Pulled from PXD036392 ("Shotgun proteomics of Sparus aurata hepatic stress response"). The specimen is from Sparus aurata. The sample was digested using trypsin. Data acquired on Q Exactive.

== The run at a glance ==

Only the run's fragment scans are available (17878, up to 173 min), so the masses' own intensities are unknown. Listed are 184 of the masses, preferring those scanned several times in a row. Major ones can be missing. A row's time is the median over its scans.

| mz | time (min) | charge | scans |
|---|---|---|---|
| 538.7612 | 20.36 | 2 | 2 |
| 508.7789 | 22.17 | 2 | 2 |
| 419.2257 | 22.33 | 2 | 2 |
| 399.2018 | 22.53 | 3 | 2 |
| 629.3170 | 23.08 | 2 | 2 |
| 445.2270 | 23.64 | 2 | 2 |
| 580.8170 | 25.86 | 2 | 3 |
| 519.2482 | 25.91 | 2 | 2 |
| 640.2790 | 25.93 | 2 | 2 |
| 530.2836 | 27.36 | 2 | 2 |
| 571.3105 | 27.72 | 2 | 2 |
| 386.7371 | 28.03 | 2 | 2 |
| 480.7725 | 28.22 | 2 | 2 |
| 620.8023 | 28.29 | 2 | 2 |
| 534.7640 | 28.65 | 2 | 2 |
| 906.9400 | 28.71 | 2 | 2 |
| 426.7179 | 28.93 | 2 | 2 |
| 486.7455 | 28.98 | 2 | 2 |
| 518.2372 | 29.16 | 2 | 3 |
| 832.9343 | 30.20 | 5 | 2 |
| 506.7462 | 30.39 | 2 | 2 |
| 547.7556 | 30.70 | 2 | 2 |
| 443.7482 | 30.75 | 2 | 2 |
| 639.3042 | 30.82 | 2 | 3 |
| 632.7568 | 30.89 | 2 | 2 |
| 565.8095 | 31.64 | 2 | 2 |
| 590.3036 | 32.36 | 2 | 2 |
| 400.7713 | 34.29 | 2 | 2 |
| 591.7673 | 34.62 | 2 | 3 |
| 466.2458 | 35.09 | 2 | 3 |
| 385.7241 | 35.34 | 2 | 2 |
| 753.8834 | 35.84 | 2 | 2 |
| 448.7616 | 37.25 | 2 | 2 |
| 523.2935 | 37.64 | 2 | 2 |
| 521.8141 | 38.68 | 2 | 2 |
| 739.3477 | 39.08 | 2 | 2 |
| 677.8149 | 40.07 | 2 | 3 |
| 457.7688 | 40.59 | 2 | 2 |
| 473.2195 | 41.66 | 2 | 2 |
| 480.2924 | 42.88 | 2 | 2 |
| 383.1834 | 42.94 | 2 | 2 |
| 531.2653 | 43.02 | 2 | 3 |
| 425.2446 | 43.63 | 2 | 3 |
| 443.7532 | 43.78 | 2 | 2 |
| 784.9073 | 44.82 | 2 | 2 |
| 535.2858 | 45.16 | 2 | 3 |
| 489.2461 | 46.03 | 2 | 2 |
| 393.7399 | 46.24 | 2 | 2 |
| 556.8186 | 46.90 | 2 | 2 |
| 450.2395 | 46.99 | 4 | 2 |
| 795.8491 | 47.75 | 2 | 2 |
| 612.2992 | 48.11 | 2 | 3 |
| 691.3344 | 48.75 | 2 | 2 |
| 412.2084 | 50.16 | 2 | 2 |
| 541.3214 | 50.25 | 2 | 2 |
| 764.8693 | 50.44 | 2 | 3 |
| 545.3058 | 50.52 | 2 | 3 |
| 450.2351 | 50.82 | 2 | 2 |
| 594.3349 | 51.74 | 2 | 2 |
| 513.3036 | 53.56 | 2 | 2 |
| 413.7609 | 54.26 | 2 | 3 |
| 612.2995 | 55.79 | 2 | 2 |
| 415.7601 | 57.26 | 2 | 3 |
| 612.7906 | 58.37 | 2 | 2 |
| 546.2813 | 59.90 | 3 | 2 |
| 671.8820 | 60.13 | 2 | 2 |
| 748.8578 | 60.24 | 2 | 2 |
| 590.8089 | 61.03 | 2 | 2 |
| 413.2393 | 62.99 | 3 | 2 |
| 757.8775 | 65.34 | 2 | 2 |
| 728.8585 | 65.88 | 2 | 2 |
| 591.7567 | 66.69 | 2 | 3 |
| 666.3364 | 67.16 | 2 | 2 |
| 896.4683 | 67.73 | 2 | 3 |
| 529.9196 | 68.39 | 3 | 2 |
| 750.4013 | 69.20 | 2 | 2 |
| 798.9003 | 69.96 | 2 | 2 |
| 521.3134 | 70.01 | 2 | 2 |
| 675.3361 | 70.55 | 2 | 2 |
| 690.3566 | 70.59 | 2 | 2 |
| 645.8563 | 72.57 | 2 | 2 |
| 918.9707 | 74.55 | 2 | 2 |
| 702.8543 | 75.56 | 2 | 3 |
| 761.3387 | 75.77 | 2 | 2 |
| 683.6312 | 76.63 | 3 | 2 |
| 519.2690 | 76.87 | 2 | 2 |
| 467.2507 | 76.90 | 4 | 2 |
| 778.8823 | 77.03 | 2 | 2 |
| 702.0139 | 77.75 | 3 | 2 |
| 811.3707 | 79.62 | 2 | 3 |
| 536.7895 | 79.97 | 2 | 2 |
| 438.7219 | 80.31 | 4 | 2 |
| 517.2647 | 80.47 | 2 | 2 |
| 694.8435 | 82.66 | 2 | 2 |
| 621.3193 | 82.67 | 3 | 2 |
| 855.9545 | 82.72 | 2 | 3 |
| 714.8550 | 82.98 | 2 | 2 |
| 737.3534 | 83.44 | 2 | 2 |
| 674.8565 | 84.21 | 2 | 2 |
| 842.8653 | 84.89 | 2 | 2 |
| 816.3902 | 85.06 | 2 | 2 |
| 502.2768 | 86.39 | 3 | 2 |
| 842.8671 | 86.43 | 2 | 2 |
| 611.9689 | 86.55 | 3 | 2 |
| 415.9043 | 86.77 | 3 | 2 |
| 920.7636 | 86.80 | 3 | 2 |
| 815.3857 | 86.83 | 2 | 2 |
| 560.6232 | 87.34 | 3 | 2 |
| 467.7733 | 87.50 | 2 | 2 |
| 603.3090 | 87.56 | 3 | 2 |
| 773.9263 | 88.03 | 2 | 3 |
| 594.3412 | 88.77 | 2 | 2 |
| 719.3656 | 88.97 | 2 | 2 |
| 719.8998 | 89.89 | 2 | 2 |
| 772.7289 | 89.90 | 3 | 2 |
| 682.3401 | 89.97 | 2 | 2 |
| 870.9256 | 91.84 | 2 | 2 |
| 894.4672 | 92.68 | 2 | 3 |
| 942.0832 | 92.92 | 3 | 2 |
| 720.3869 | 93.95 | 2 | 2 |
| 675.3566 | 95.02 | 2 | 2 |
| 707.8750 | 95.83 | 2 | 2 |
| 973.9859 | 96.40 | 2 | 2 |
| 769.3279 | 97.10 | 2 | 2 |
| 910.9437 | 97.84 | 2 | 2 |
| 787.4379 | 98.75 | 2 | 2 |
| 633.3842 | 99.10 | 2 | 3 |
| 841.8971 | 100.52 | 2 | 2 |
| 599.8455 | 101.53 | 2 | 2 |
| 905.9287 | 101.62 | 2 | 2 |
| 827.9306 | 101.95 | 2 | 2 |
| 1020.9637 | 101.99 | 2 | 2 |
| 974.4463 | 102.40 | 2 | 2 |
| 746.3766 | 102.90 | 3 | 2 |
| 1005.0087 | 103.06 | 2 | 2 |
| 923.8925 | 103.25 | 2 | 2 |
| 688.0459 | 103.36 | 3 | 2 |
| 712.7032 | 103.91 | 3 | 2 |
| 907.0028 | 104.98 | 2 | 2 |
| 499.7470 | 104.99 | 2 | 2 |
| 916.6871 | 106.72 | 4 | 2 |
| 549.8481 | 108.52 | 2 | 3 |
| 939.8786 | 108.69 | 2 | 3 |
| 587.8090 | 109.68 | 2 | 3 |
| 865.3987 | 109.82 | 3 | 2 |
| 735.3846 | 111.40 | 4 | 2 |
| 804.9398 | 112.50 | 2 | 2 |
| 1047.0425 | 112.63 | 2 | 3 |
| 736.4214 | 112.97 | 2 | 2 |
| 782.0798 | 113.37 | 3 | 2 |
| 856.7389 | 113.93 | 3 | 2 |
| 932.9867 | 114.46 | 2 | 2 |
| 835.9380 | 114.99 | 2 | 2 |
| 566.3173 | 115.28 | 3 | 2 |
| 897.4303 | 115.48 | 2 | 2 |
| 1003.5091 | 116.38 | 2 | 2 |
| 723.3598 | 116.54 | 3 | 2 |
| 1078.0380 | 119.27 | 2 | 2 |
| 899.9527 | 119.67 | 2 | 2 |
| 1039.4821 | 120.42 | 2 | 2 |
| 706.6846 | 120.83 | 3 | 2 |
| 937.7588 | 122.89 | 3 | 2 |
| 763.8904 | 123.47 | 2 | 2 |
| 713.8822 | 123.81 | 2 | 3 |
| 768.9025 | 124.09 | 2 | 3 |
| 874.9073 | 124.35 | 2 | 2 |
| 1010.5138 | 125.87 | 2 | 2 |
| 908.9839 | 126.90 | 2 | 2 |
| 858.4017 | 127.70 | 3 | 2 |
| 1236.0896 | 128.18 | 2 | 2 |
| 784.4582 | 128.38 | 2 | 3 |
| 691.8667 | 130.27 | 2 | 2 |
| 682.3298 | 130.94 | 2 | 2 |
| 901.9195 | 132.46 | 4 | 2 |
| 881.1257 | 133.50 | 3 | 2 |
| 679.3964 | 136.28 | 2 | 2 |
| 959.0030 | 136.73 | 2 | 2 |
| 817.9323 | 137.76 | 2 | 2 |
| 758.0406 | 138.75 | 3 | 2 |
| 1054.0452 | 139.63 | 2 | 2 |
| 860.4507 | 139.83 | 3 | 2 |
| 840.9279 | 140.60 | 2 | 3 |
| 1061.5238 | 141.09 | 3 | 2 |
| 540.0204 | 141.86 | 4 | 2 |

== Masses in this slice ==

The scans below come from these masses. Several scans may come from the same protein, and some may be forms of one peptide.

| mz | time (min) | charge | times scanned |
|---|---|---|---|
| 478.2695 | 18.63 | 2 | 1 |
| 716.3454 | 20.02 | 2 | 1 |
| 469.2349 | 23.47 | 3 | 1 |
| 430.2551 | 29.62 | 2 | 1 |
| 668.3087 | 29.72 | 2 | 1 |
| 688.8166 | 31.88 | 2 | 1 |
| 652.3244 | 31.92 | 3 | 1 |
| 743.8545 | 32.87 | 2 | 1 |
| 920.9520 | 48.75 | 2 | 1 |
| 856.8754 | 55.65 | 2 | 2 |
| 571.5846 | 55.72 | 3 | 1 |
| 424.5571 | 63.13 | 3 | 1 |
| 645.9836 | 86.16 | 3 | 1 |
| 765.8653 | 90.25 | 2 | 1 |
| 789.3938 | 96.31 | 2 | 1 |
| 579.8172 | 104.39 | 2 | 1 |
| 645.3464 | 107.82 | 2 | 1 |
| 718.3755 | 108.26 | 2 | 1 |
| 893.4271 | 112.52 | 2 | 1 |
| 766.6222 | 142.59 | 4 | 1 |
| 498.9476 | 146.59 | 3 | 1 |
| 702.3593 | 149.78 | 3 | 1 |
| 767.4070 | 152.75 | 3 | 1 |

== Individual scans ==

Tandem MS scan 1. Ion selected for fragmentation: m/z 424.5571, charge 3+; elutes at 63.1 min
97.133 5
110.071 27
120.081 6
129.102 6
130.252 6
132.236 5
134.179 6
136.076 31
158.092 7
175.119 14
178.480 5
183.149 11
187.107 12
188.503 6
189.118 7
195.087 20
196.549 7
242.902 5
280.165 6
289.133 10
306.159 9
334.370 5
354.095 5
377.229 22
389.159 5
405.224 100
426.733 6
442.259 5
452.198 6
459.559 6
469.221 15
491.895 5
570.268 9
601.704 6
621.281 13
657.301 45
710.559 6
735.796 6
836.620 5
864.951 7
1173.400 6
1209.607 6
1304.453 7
Assignments: 405.22 = b4, 657.30 = y5, 136.08 = imm Y, 110.07 = imm H, 377.23 = a4, 195.09 = b2, 469.22 = y3, 175.12 = y1, 289.13 = y2-NH3, 306.16 = y2, 570.27 = y4, 158.09 = y1-NH3, 452.20 = y3-NH3
Peptide: HGPIPLSTYMR (confidence 99%)
Source protein: Large ribosomal subunit protein eL21 (RPL21, A0A671TYS8)

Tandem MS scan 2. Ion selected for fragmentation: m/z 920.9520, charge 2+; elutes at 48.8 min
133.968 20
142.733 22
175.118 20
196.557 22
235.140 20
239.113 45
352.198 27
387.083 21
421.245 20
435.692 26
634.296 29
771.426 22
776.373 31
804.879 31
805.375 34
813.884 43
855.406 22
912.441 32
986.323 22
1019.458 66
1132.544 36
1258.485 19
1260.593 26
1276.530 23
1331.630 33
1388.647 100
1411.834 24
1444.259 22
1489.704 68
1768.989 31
Assignments: 1388.65 = y13, 1489.70 = y14, 1019.46 = y9, 239.11 = internal TH, 813.88 = y15(2+), 1132.54 = y10, 805.38 = y15-NH3(2+), 1331.63 = y12, 912.44 = p-NH3(2+), 776.37 = y7, 804.88 = y15-H2O(2+), 634.30 = y5, 352.20 = b3, 1260.59 = y11, 855.41 = y16-H2O(2+), 175.12 = y1
Peptide: LTHTGAQINEAAC[Carbamidomethyl]DLAR (confidence 99%)
Source protein: Betaine homocysteine methyltransferase 6 (BHMT6, A0A0A6YZ07)

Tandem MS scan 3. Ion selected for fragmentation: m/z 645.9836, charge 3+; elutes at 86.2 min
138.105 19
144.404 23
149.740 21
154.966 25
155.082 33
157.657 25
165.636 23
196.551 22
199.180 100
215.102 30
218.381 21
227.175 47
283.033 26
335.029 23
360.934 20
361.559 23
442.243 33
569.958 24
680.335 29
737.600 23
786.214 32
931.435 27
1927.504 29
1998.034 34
Assignments: 199.18 = a2, 227.18 = b2, 680.34 = y8, 931.44 = y11
Peptide: IIVDTYGGWGGHGGGAFSGK (confidence 60%) / anything else (confidence 40%)
Source protein: S-adenosylmethionine synthase (mat2al, A0A671WKB1), if the peptide is right

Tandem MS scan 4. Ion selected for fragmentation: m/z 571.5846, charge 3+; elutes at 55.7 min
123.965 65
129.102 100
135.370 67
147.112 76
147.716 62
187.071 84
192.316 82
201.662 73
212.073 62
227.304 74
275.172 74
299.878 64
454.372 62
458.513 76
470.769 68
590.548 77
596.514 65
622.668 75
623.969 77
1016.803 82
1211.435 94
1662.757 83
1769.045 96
Assignments: 129.10 = y1-H2O, 187.07 = b2, 147.11 = y1, 275.17 = y3
Peptide: GEADAMAVDGGEAYTAGK (confidence 60%) / anything else (confidence 40%)
Source protein: Serotransferrin (Tf, F2YLA1), if the peptide is right

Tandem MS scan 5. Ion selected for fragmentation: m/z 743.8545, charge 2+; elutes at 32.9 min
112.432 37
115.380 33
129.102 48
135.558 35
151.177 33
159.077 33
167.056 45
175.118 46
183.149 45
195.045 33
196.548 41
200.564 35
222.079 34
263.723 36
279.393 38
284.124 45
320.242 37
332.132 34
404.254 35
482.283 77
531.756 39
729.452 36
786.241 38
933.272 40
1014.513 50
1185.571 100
Assignments: -
Peptide: no reliable match

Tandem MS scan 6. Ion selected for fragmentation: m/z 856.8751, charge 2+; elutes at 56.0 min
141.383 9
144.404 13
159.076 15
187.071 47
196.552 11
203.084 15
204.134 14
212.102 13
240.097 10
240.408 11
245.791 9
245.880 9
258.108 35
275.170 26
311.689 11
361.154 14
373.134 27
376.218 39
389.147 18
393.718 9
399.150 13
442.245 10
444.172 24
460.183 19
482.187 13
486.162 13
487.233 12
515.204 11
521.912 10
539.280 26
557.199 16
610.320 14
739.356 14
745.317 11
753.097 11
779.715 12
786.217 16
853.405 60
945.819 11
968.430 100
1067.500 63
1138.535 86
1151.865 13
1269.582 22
Assignments: 968.43 = y10, 1138.54 = y12, 1067.50 = y11, 853.41 = y9, 187.07 = b2, 376.22 = y4, 258.11 = b3, 373.13 = b4, 539.28 = y5, 275.17 = y3, 444.17 = b5, 1269.58 = y13, 389.15 = internal ADAM, 557.20 = b6-H2O, 159.08 = a2, 203.08 = internal AM, 204.13 = y2, 610.32 = y6, 739.36 = y7, 745.32 = b8, 240.10 = b3-H2O
Peptide: GEADAMAVDGGEAYTAGK (confidence 99%)
Source protein: Serotransferrin (Tf, F2YLA1)

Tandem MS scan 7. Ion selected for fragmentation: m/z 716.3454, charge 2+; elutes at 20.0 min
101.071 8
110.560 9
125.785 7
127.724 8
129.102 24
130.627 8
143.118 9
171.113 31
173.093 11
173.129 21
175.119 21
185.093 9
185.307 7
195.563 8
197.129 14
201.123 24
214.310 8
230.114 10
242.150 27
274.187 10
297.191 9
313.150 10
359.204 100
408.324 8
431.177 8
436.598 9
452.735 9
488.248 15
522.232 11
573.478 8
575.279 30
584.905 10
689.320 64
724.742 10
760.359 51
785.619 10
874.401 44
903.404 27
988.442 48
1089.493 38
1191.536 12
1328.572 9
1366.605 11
Assignments: 359.20 = y3, 689.32 = y6, 760.36 = y7, 988.44 = y9, 874.40 = y8, 1089.49 = y10, 171.11 = b2, 575.28 = y5, 242.15 = b3, 175.12 = y1, 488.25 = y4, 173.09 = internal AT, 230.11 = internal GAT, 143.12 = a2, 185.09 = internal PS
Peptide: LGATTNNANSEPSR (confidence 99%)
Source protein: E3 ubiquitin-protein ligase (TRIP12, A0A671XKT8)

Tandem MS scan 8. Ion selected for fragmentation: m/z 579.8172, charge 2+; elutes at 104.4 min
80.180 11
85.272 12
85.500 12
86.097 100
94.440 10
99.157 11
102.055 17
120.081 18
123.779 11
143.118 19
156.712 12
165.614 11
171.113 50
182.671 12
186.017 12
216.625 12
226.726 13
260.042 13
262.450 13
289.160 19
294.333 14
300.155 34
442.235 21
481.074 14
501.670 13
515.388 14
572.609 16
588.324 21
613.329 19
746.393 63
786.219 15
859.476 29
Assignments: 86.10 = imm L/I, 746.39 = y7, 171.11 = b2, 300.16 = b3, 859.48 = y8, 588.32 = y5, 289.16 = y3, 143.12 = a2, 102.06 = imm E
Peptide: LGELGTWLGGR (confidence 99%)
Source protein: ATP synthase subunit f (ATP5J2, A0A0F6MX12)

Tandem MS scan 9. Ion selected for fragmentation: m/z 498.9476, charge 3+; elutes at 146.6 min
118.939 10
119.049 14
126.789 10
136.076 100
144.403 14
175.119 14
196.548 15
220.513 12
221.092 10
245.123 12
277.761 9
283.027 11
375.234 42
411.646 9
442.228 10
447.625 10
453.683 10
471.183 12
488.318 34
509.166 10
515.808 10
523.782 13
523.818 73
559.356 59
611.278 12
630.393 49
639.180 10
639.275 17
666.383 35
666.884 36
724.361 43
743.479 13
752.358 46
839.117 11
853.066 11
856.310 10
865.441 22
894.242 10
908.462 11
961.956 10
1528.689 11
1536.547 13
Assignments: 136.08 = imm Y, 559.36 = y5, 630.39 = y6, 752.36 = b7, 724.36 = a7, 375.23 = y3, 666.88 = y13(2+)+i, 666.38 = y13(2+), 488.32 = y4, 865.44 = b8, 639.28 = b6, 175.12 = y1, 743.48 = y7, 245.12 = y2-NH3, 611.28 = a6, 471.18 = b4, 221.09 = b2
Peptide: YGIDPAIIAAIISR + a sodium ion in place of a proton (+21.982 Da) (site open) (confidence 90%)
Source protein: Lysozyme g (lys, B2RFG5)

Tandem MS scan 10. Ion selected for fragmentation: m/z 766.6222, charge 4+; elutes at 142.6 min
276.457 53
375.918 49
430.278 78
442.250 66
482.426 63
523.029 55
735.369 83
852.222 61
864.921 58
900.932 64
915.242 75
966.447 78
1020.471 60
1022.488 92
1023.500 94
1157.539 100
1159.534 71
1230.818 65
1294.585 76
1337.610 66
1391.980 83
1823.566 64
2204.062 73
Assignments: 1157.54 = y10, 1022.49 = b19(2+), 430.28 = y4, 1294.59 = y11, 1020.47 = y9, 864.92 = y15(2+)
Peptide: SVDAANTTFLLMAASIYHHEMNTDAALR (confidence 60%) / anything else (confidence 40%)
Source protein: Coatomer subunit epsilon (COPE, A0A671YRG1), if the peptide is right

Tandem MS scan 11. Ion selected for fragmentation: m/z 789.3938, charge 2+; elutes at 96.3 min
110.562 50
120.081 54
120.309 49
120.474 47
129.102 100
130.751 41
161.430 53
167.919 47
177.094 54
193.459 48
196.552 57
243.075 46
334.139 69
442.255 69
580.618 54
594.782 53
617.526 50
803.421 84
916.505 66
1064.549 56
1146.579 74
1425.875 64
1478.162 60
Assignments: 803.42 = y7, 334.14 = b3, 916.51 = y8, 120.08 = imm F
Peptide: EFGVNDITESTIPR (confidence 60%) / anything else (confidence 40%)
Source protein: Motile sperm domain containing 2 (MOSPD2, A0A671WBS9), if the peptide is right

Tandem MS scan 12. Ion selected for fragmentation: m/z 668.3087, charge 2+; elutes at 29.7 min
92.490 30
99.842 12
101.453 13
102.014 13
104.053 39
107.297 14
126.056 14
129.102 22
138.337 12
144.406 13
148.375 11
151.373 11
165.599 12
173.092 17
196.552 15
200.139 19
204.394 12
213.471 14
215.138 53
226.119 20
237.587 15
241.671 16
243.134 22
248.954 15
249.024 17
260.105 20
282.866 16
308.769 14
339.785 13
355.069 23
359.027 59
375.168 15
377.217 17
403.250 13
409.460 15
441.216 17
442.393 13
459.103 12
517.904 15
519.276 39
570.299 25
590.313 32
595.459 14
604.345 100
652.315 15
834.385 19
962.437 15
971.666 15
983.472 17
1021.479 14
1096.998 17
Assignments: 215.14 = a2, 104.05 = imm M, 519.28 = y5, 590.31 = y6, 243.13 = b2, 129.10 = y1-H2O, 834.39 = y8, 962.44 = y9
Peptide: ELMQEDAPTSSK (confidence 90%)
Source protein: Diaphanous related formin 1 (DIAPH1, A0A671U8B6)

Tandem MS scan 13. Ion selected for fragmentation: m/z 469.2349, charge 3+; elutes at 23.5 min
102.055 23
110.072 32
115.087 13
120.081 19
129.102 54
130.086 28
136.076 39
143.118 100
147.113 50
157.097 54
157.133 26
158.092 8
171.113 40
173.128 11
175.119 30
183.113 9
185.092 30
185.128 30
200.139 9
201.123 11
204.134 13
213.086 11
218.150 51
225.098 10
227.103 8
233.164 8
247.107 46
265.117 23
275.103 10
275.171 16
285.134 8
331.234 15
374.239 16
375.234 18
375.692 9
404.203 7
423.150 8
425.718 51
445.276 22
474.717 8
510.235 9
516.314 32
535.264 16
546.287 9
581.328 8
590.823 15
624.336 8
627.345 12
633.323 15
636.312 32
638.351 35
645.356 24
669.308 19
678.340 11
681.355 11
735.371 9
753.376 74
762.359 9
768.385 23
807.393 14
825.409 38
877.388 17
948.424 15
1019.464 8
Assignments: -
Peptide: unassigned

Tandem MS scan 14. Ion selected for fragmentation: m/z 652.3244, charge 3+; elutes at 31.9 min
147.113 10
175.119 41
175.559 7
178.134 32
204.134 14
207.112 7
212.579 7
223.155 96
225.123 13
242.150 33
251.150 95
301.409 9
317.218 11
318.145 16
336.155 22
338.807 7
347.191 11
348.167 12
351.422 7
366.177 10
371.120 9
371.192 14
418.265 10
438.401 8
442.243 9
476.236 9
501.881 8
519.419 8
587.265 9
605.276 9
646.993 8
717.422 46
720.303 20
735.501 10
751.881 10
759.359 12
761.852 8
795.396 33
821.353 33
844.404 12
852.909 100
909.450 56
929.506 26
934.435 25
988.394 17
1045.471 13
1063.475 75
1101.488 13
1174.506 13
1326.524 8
Assignments: 852.91 = y15(2+), 223.16 = a2, 251.15 = b2, 909.45 = y16(2+), 717.42 = y6, 175.12 = y1, 795.40 = y14(2+), 929.51 = y8, 844.40 = y15-NH3(2+), 348.17 = b3-H2O, 366.18 = b3, 751.88 = y13(2+)
Peptide: HLDSSSNERPDISTIQR (confidence 90%)
Source protein: 5'-nucleotidase, cytosolic IIb (nt5c2b, A0A671U8F5)
Likely co-fragmented peptide: IQELTDEEAEK [z=2] - 147.11 = y1, 242.15 = b2, 347.19 = y3, 371.19 = b3, 476.24 = y4, 605.28 = y5, 720.30 = y6, 821.35 = y7, 934.44 = y8, 1063.48 = y9

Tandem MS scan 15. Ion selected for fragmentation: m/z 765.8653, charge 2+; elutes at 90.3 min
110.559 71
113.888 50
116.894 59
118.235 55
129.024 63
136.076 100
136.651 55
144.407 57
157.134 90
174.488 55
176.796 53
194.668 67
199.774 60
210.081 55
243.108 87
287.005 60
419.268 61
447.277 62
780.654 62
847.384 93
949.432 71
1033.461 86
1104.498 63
Assignments: 136.08 = imm Y, 847.38 = y7, 157.13 = a2, 1033.46 = y9, 1104.50 = y10
Peptide: LANQAADFYGDAFK (confidence 60%) / anything else (confidence 40%)
Source protein: Programmed cell death 6-interacting protein (pdcd6ip, A0A671U1Q6), if the peptide is right

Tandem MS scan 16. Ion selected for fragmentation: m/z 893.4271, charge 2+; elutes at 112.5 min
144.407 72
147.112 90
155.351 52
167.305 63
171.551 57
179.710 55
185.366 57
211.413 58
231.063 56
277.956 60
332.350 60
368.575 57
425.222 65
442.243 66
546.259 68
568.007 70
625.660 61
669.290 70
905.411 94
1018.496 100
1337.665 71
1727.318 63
Assignments: 1018.50 = b9, 905.41 = b8, 147.11 = y1, 669.29 = y5, 425.22 = y3
Peptide: VRGQAYDDLVDEFMK (confidence 90%)
Source protein: Malic enzyme (ME1, A0A671WGN2)

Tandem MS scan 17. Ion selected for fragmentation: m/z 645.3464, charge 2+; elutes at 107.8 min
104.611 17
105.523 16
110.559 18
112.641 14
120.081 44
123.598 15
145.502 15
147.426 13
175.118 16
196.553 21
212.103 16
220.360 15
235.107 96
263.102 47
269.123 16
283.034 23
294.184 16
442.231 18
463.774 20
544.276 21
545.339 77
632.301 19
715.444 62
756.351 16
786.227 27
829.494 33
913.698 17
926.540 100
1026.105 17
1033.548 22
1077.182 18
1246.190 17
Assignments: 926.54 = y9, 235.11 = a2, 545.34 = y5, 715.44 = y7, 263.10 = b2, 120.08 = imm F, 829.49 = y8, 463.77 = y9(2+), 175.12 = y1, 212.10 = internal PN, 269.12 = internal PNG
Peptide: DFTPNGIIASVR (confidence 99%)
Source protein: ATP synthase subunit f (ATP5J2, A0A0F6MX12)

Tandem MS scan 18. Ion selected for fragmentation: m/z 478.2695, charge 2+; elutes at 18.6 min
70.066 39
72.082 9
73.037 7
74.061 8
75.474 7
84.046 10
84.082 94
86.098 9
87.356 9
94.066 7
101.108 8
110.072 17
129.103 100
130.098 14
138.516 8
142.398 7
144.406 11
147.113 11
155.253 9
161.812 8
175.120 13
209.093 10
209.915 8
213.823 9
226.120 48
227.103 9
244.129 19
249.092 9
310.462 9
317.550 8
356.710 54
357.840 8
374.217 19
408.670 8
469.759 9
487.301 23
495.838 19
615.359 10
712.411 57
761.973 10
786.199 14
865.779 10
Assignments: 84.08 = imm K-NH3, 712.41 = y6, 356.71 = y6(2+), 226.12 = b2-H2O, 70.07 = imm P, 487.30 = y4, 244.13 = b2, 374.22 = y3, 175.12 = y1, 615.36 = y5, 84.05 = imm Q-NH3, 469.76 = p-NH3(2+), 227.10 = b2-NH3, 86.10 = imm L/I, 101.11 = a1
Peptide: KDPQLAQR (confidence 99%)
Source protein: Serotransferrin (Tf, F2YLA1)

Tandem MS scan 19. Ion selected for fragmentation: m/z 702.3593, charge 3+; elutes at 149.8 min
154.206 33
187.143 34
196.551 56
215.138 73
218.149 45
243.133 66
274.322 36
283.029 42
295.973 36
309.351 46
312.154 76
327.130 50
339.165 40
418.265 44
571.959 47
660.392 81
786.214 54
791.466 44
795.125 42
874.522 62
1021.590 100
Assignments: 1021.59 = y9, 660.39 = y6, 215.14 = a2, 243.13 = b2, 874.52 = y8, 327.13 = internal PDN, 218.15 = y2, 418.27 = y4
Peptide: LEETDAPDNVFTILESLAK (confidence 90%)
Source protein: Ependymin-like 1 (LOC115570712, A0A671VR30)

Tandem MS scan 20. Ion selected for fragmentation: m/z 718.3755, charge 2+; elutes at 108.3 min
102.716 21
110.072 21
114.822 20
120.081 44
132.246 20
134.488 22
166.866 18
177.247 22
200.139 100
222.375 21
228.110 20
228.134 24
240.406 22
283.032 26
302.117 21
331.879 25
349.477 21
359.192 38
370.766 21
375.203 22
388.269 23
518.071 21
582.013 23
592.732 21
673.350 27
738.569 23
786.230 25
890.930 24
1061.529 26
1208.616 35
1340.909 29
Assignments: 200.14 = a2, 120.08 = imm F, 359.19 = y3, 1208.62 = y12, 673.35 = y7, 228.13 = b2, 375.20 = b3
Peptide: NLFSSTLGLGSPDK (confidence 90%)
Source protein: NAD-dependent protein deacetylase (SIRT2, A0A1P7XN06)

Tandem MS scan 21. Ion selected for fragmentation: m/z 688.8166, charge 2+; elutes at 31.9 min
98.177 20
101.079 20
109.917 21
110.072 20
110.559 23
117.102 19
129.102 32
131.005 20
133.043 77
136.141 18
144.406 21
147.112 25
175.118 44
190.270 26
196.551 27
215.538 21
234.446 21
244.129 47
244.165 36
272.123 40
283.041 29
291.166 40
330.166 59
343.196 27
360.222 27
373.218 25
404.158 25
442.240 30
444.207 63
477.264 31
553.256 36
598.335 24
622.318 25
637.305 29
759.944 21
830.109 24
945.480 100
Assignments: -
Peptide: no peptide assigned

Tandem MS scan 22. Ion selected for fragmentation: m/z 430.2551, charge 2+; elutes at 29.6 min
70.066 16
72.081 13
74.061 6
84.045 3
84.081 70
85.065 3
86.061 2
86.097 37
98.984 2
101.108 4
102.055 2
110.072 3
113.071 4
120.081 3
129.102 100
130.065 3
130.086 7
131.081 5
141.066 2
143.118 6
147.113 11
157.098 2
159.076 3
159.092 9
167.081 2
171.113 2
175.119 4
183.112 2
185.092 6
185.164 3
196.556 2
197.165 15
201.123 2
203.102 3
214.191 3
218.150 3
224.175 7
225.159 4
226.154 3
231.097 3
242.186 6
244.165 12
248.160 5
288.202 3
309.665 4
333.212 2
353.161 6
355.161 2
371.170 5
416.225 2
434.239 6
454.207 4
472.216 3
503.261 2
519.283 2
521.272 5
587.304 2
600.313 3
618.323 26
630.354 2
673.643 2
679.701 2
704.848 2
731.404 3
Assignments: 129.10 = y1-H2O, 84.08 = imm K-NH3, 86.10 = imm L/I, 618.32 = y5, 70.07 = imm P, 147.11 = y1, 159.09 = imm W, 130.09 = y1-NH3, 224.18 = b2-H2O, 434.24 = y3, 74.06 = imm T, 353.16 = internal PSW-H2O, 242.19 = b2, 371.17 = internal PSW, 248.16 = y2, 521.27 = y4, 309.67 = y5(2+), 101.11 = a1, 225.16 = b2-NH3, 731.40 = y6, 472.22 = internal PSWT, 214.19 = a2, 600.31 = y5-H2O, 503.26 = y4-H2O, 416.23 = y3-H2O
Peptide: KLPSWTK (confidence 95%)
Source protein: Lysozyme g (lys, B2RFG5)

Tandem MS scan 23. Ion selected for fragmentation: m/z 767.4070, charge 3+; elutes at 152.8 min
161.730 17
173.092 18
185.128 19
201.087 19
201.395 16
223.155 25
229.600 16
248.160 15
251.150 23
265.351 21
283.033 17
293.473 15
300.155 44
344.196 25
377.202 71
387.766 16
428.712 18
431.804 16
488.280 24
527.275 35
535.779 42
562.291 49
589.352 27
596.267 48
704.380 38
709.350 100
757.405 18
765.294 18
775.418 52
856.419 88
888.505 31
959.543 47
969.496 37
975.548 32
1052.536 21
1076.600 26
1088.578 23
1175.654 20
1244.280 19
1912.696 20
Assignments: 709.35 = b6, 856.42 = b7, 377.20 = y3, 775.42 = y7, 562.29 = b10-H2O(2+), 596.27 = b5, 959.54 = y9, 300.16 = internal LAD, 535.78 = b9(2+), 704.38 = y6, 969.50 = b8, 888.51 = y8, 589.35 = y5, 223.16 = a2, 251.15 = b2, 1088.58 = y10, 1052.54 = b9-H2O, 185.13 = internal AL, 201.09 = internal AE, 757.41 = y7-H2O, 173.09 = internal TA, 428.71 = b7(2+)
Peptide: HISEEIFLTAAEALADLVTEK (confidence 99%)
Source protein: Malic enzyme (ME1, A0A671WGN2)

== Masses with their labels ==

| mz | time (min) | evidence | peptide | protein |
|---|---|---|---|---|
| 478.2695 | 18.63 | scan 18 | KDPQLAQR | Serotransferrin (F2YLA1) |
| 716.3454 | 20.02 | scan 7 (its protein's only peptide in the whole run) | LGATTNNANSEPSR | TRIP12 (rests on one peptide) |
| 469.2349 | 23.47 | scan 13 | unknown | - |
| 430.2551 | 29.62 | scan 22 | KLPSWTK | lys |
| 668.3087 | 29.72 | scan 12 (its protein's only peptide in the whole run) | ELMQEDAPTSSK | DIAPH1 (rests on one peptide) |
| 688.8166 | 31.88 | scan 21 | unknown | - |
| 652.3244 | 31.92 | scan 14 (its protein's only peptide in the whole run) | HLDSSSNERPDISTIQR | nt5c2b (rests on one peptide) |
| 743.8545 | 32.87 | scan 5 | unknown | - |
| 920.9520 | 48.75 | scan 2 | LTHTGAQINEAAC[Carbamidomethyl]DLAR | BHMT6 |
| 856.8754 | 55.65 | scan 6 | GEADAMAVDGGEAYTAGK | Serotransferrin (F2YLA1) |
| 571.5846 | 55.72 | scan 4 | GEADAMAVDGGEAYTAGK (uncertain) | Serotransferrin (F2YLA1), if the peptide is right |
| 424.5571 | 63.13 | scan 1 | HGPIPLSTYMR | RPL21 |
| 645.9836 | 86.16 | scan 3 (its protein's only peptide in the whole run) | IIVDTYGGWGGHGGGAFSGK (uncertain) | mat2al, if the peptide is right (rests on one peptide) |
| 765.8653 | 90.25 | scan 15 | LANQAADFYGDAFK (uncertain) | pdcd6ip, if the peptide is right |
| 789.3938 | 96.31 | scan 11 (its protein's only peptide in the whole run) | EFGVNDITESTIPR (uncertain) | MOSPD2, if the peptide is right (rests on one peptide) |
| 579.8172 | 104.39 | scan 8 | LGELGTWLGGR | ATP5J2 |
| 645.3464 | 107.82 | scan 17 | DFTPNGIIASVR | ATP5J2 |
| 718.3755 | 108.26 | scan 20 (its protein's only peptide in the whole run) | NLFSSTLGLGSPDK | SIRT2 (rests on one peptide) |
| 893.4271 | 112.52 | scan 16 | VRGQAYDDLVDEFMK | ME1 |
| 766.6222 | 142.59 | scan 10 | SVDAANTTFLLMAASIYHHEMNTDAALR (uncertain) | COPE, if the peptide is right |
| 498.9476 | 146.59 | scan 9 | YGIDPAIIAAIISR plus a sodium ion in place of a proton (+21.982 Da), site not determined | lys |
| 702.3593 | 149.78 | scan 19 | LEETDAPDNVFTILESLAK | Ependymin-like 1 (A0A671VR30) |
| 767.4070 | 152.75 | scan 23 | HISEEIFLTAAEALADLVTEK | ME1 |

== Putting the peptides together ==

- Scans 6 and 18: 2 peptides of Serotransferrin (Tf, F2YLA1). These scans cover residues 262-269 and 386-403 of its 691 residues. Scan 4 may belong here too.
- Scans 8 and 17: 2 peptides of ATP synthase subunit f (ATP5J2, A0A0F6MX12). These scans cover residues 18-40 of its 89 residues.
- Scans 9 and 22: 2 peptides of Lysozyme g (lys, B2RFG5). These scans cover residues 57-70 and 132-138 of its 188 residues.
- Scans 16 and 23: 2 peptides of Malic enzyme (ME1, A0A671WGN2). These scans cover residues 259-273 and 515-535 of its 613 residues.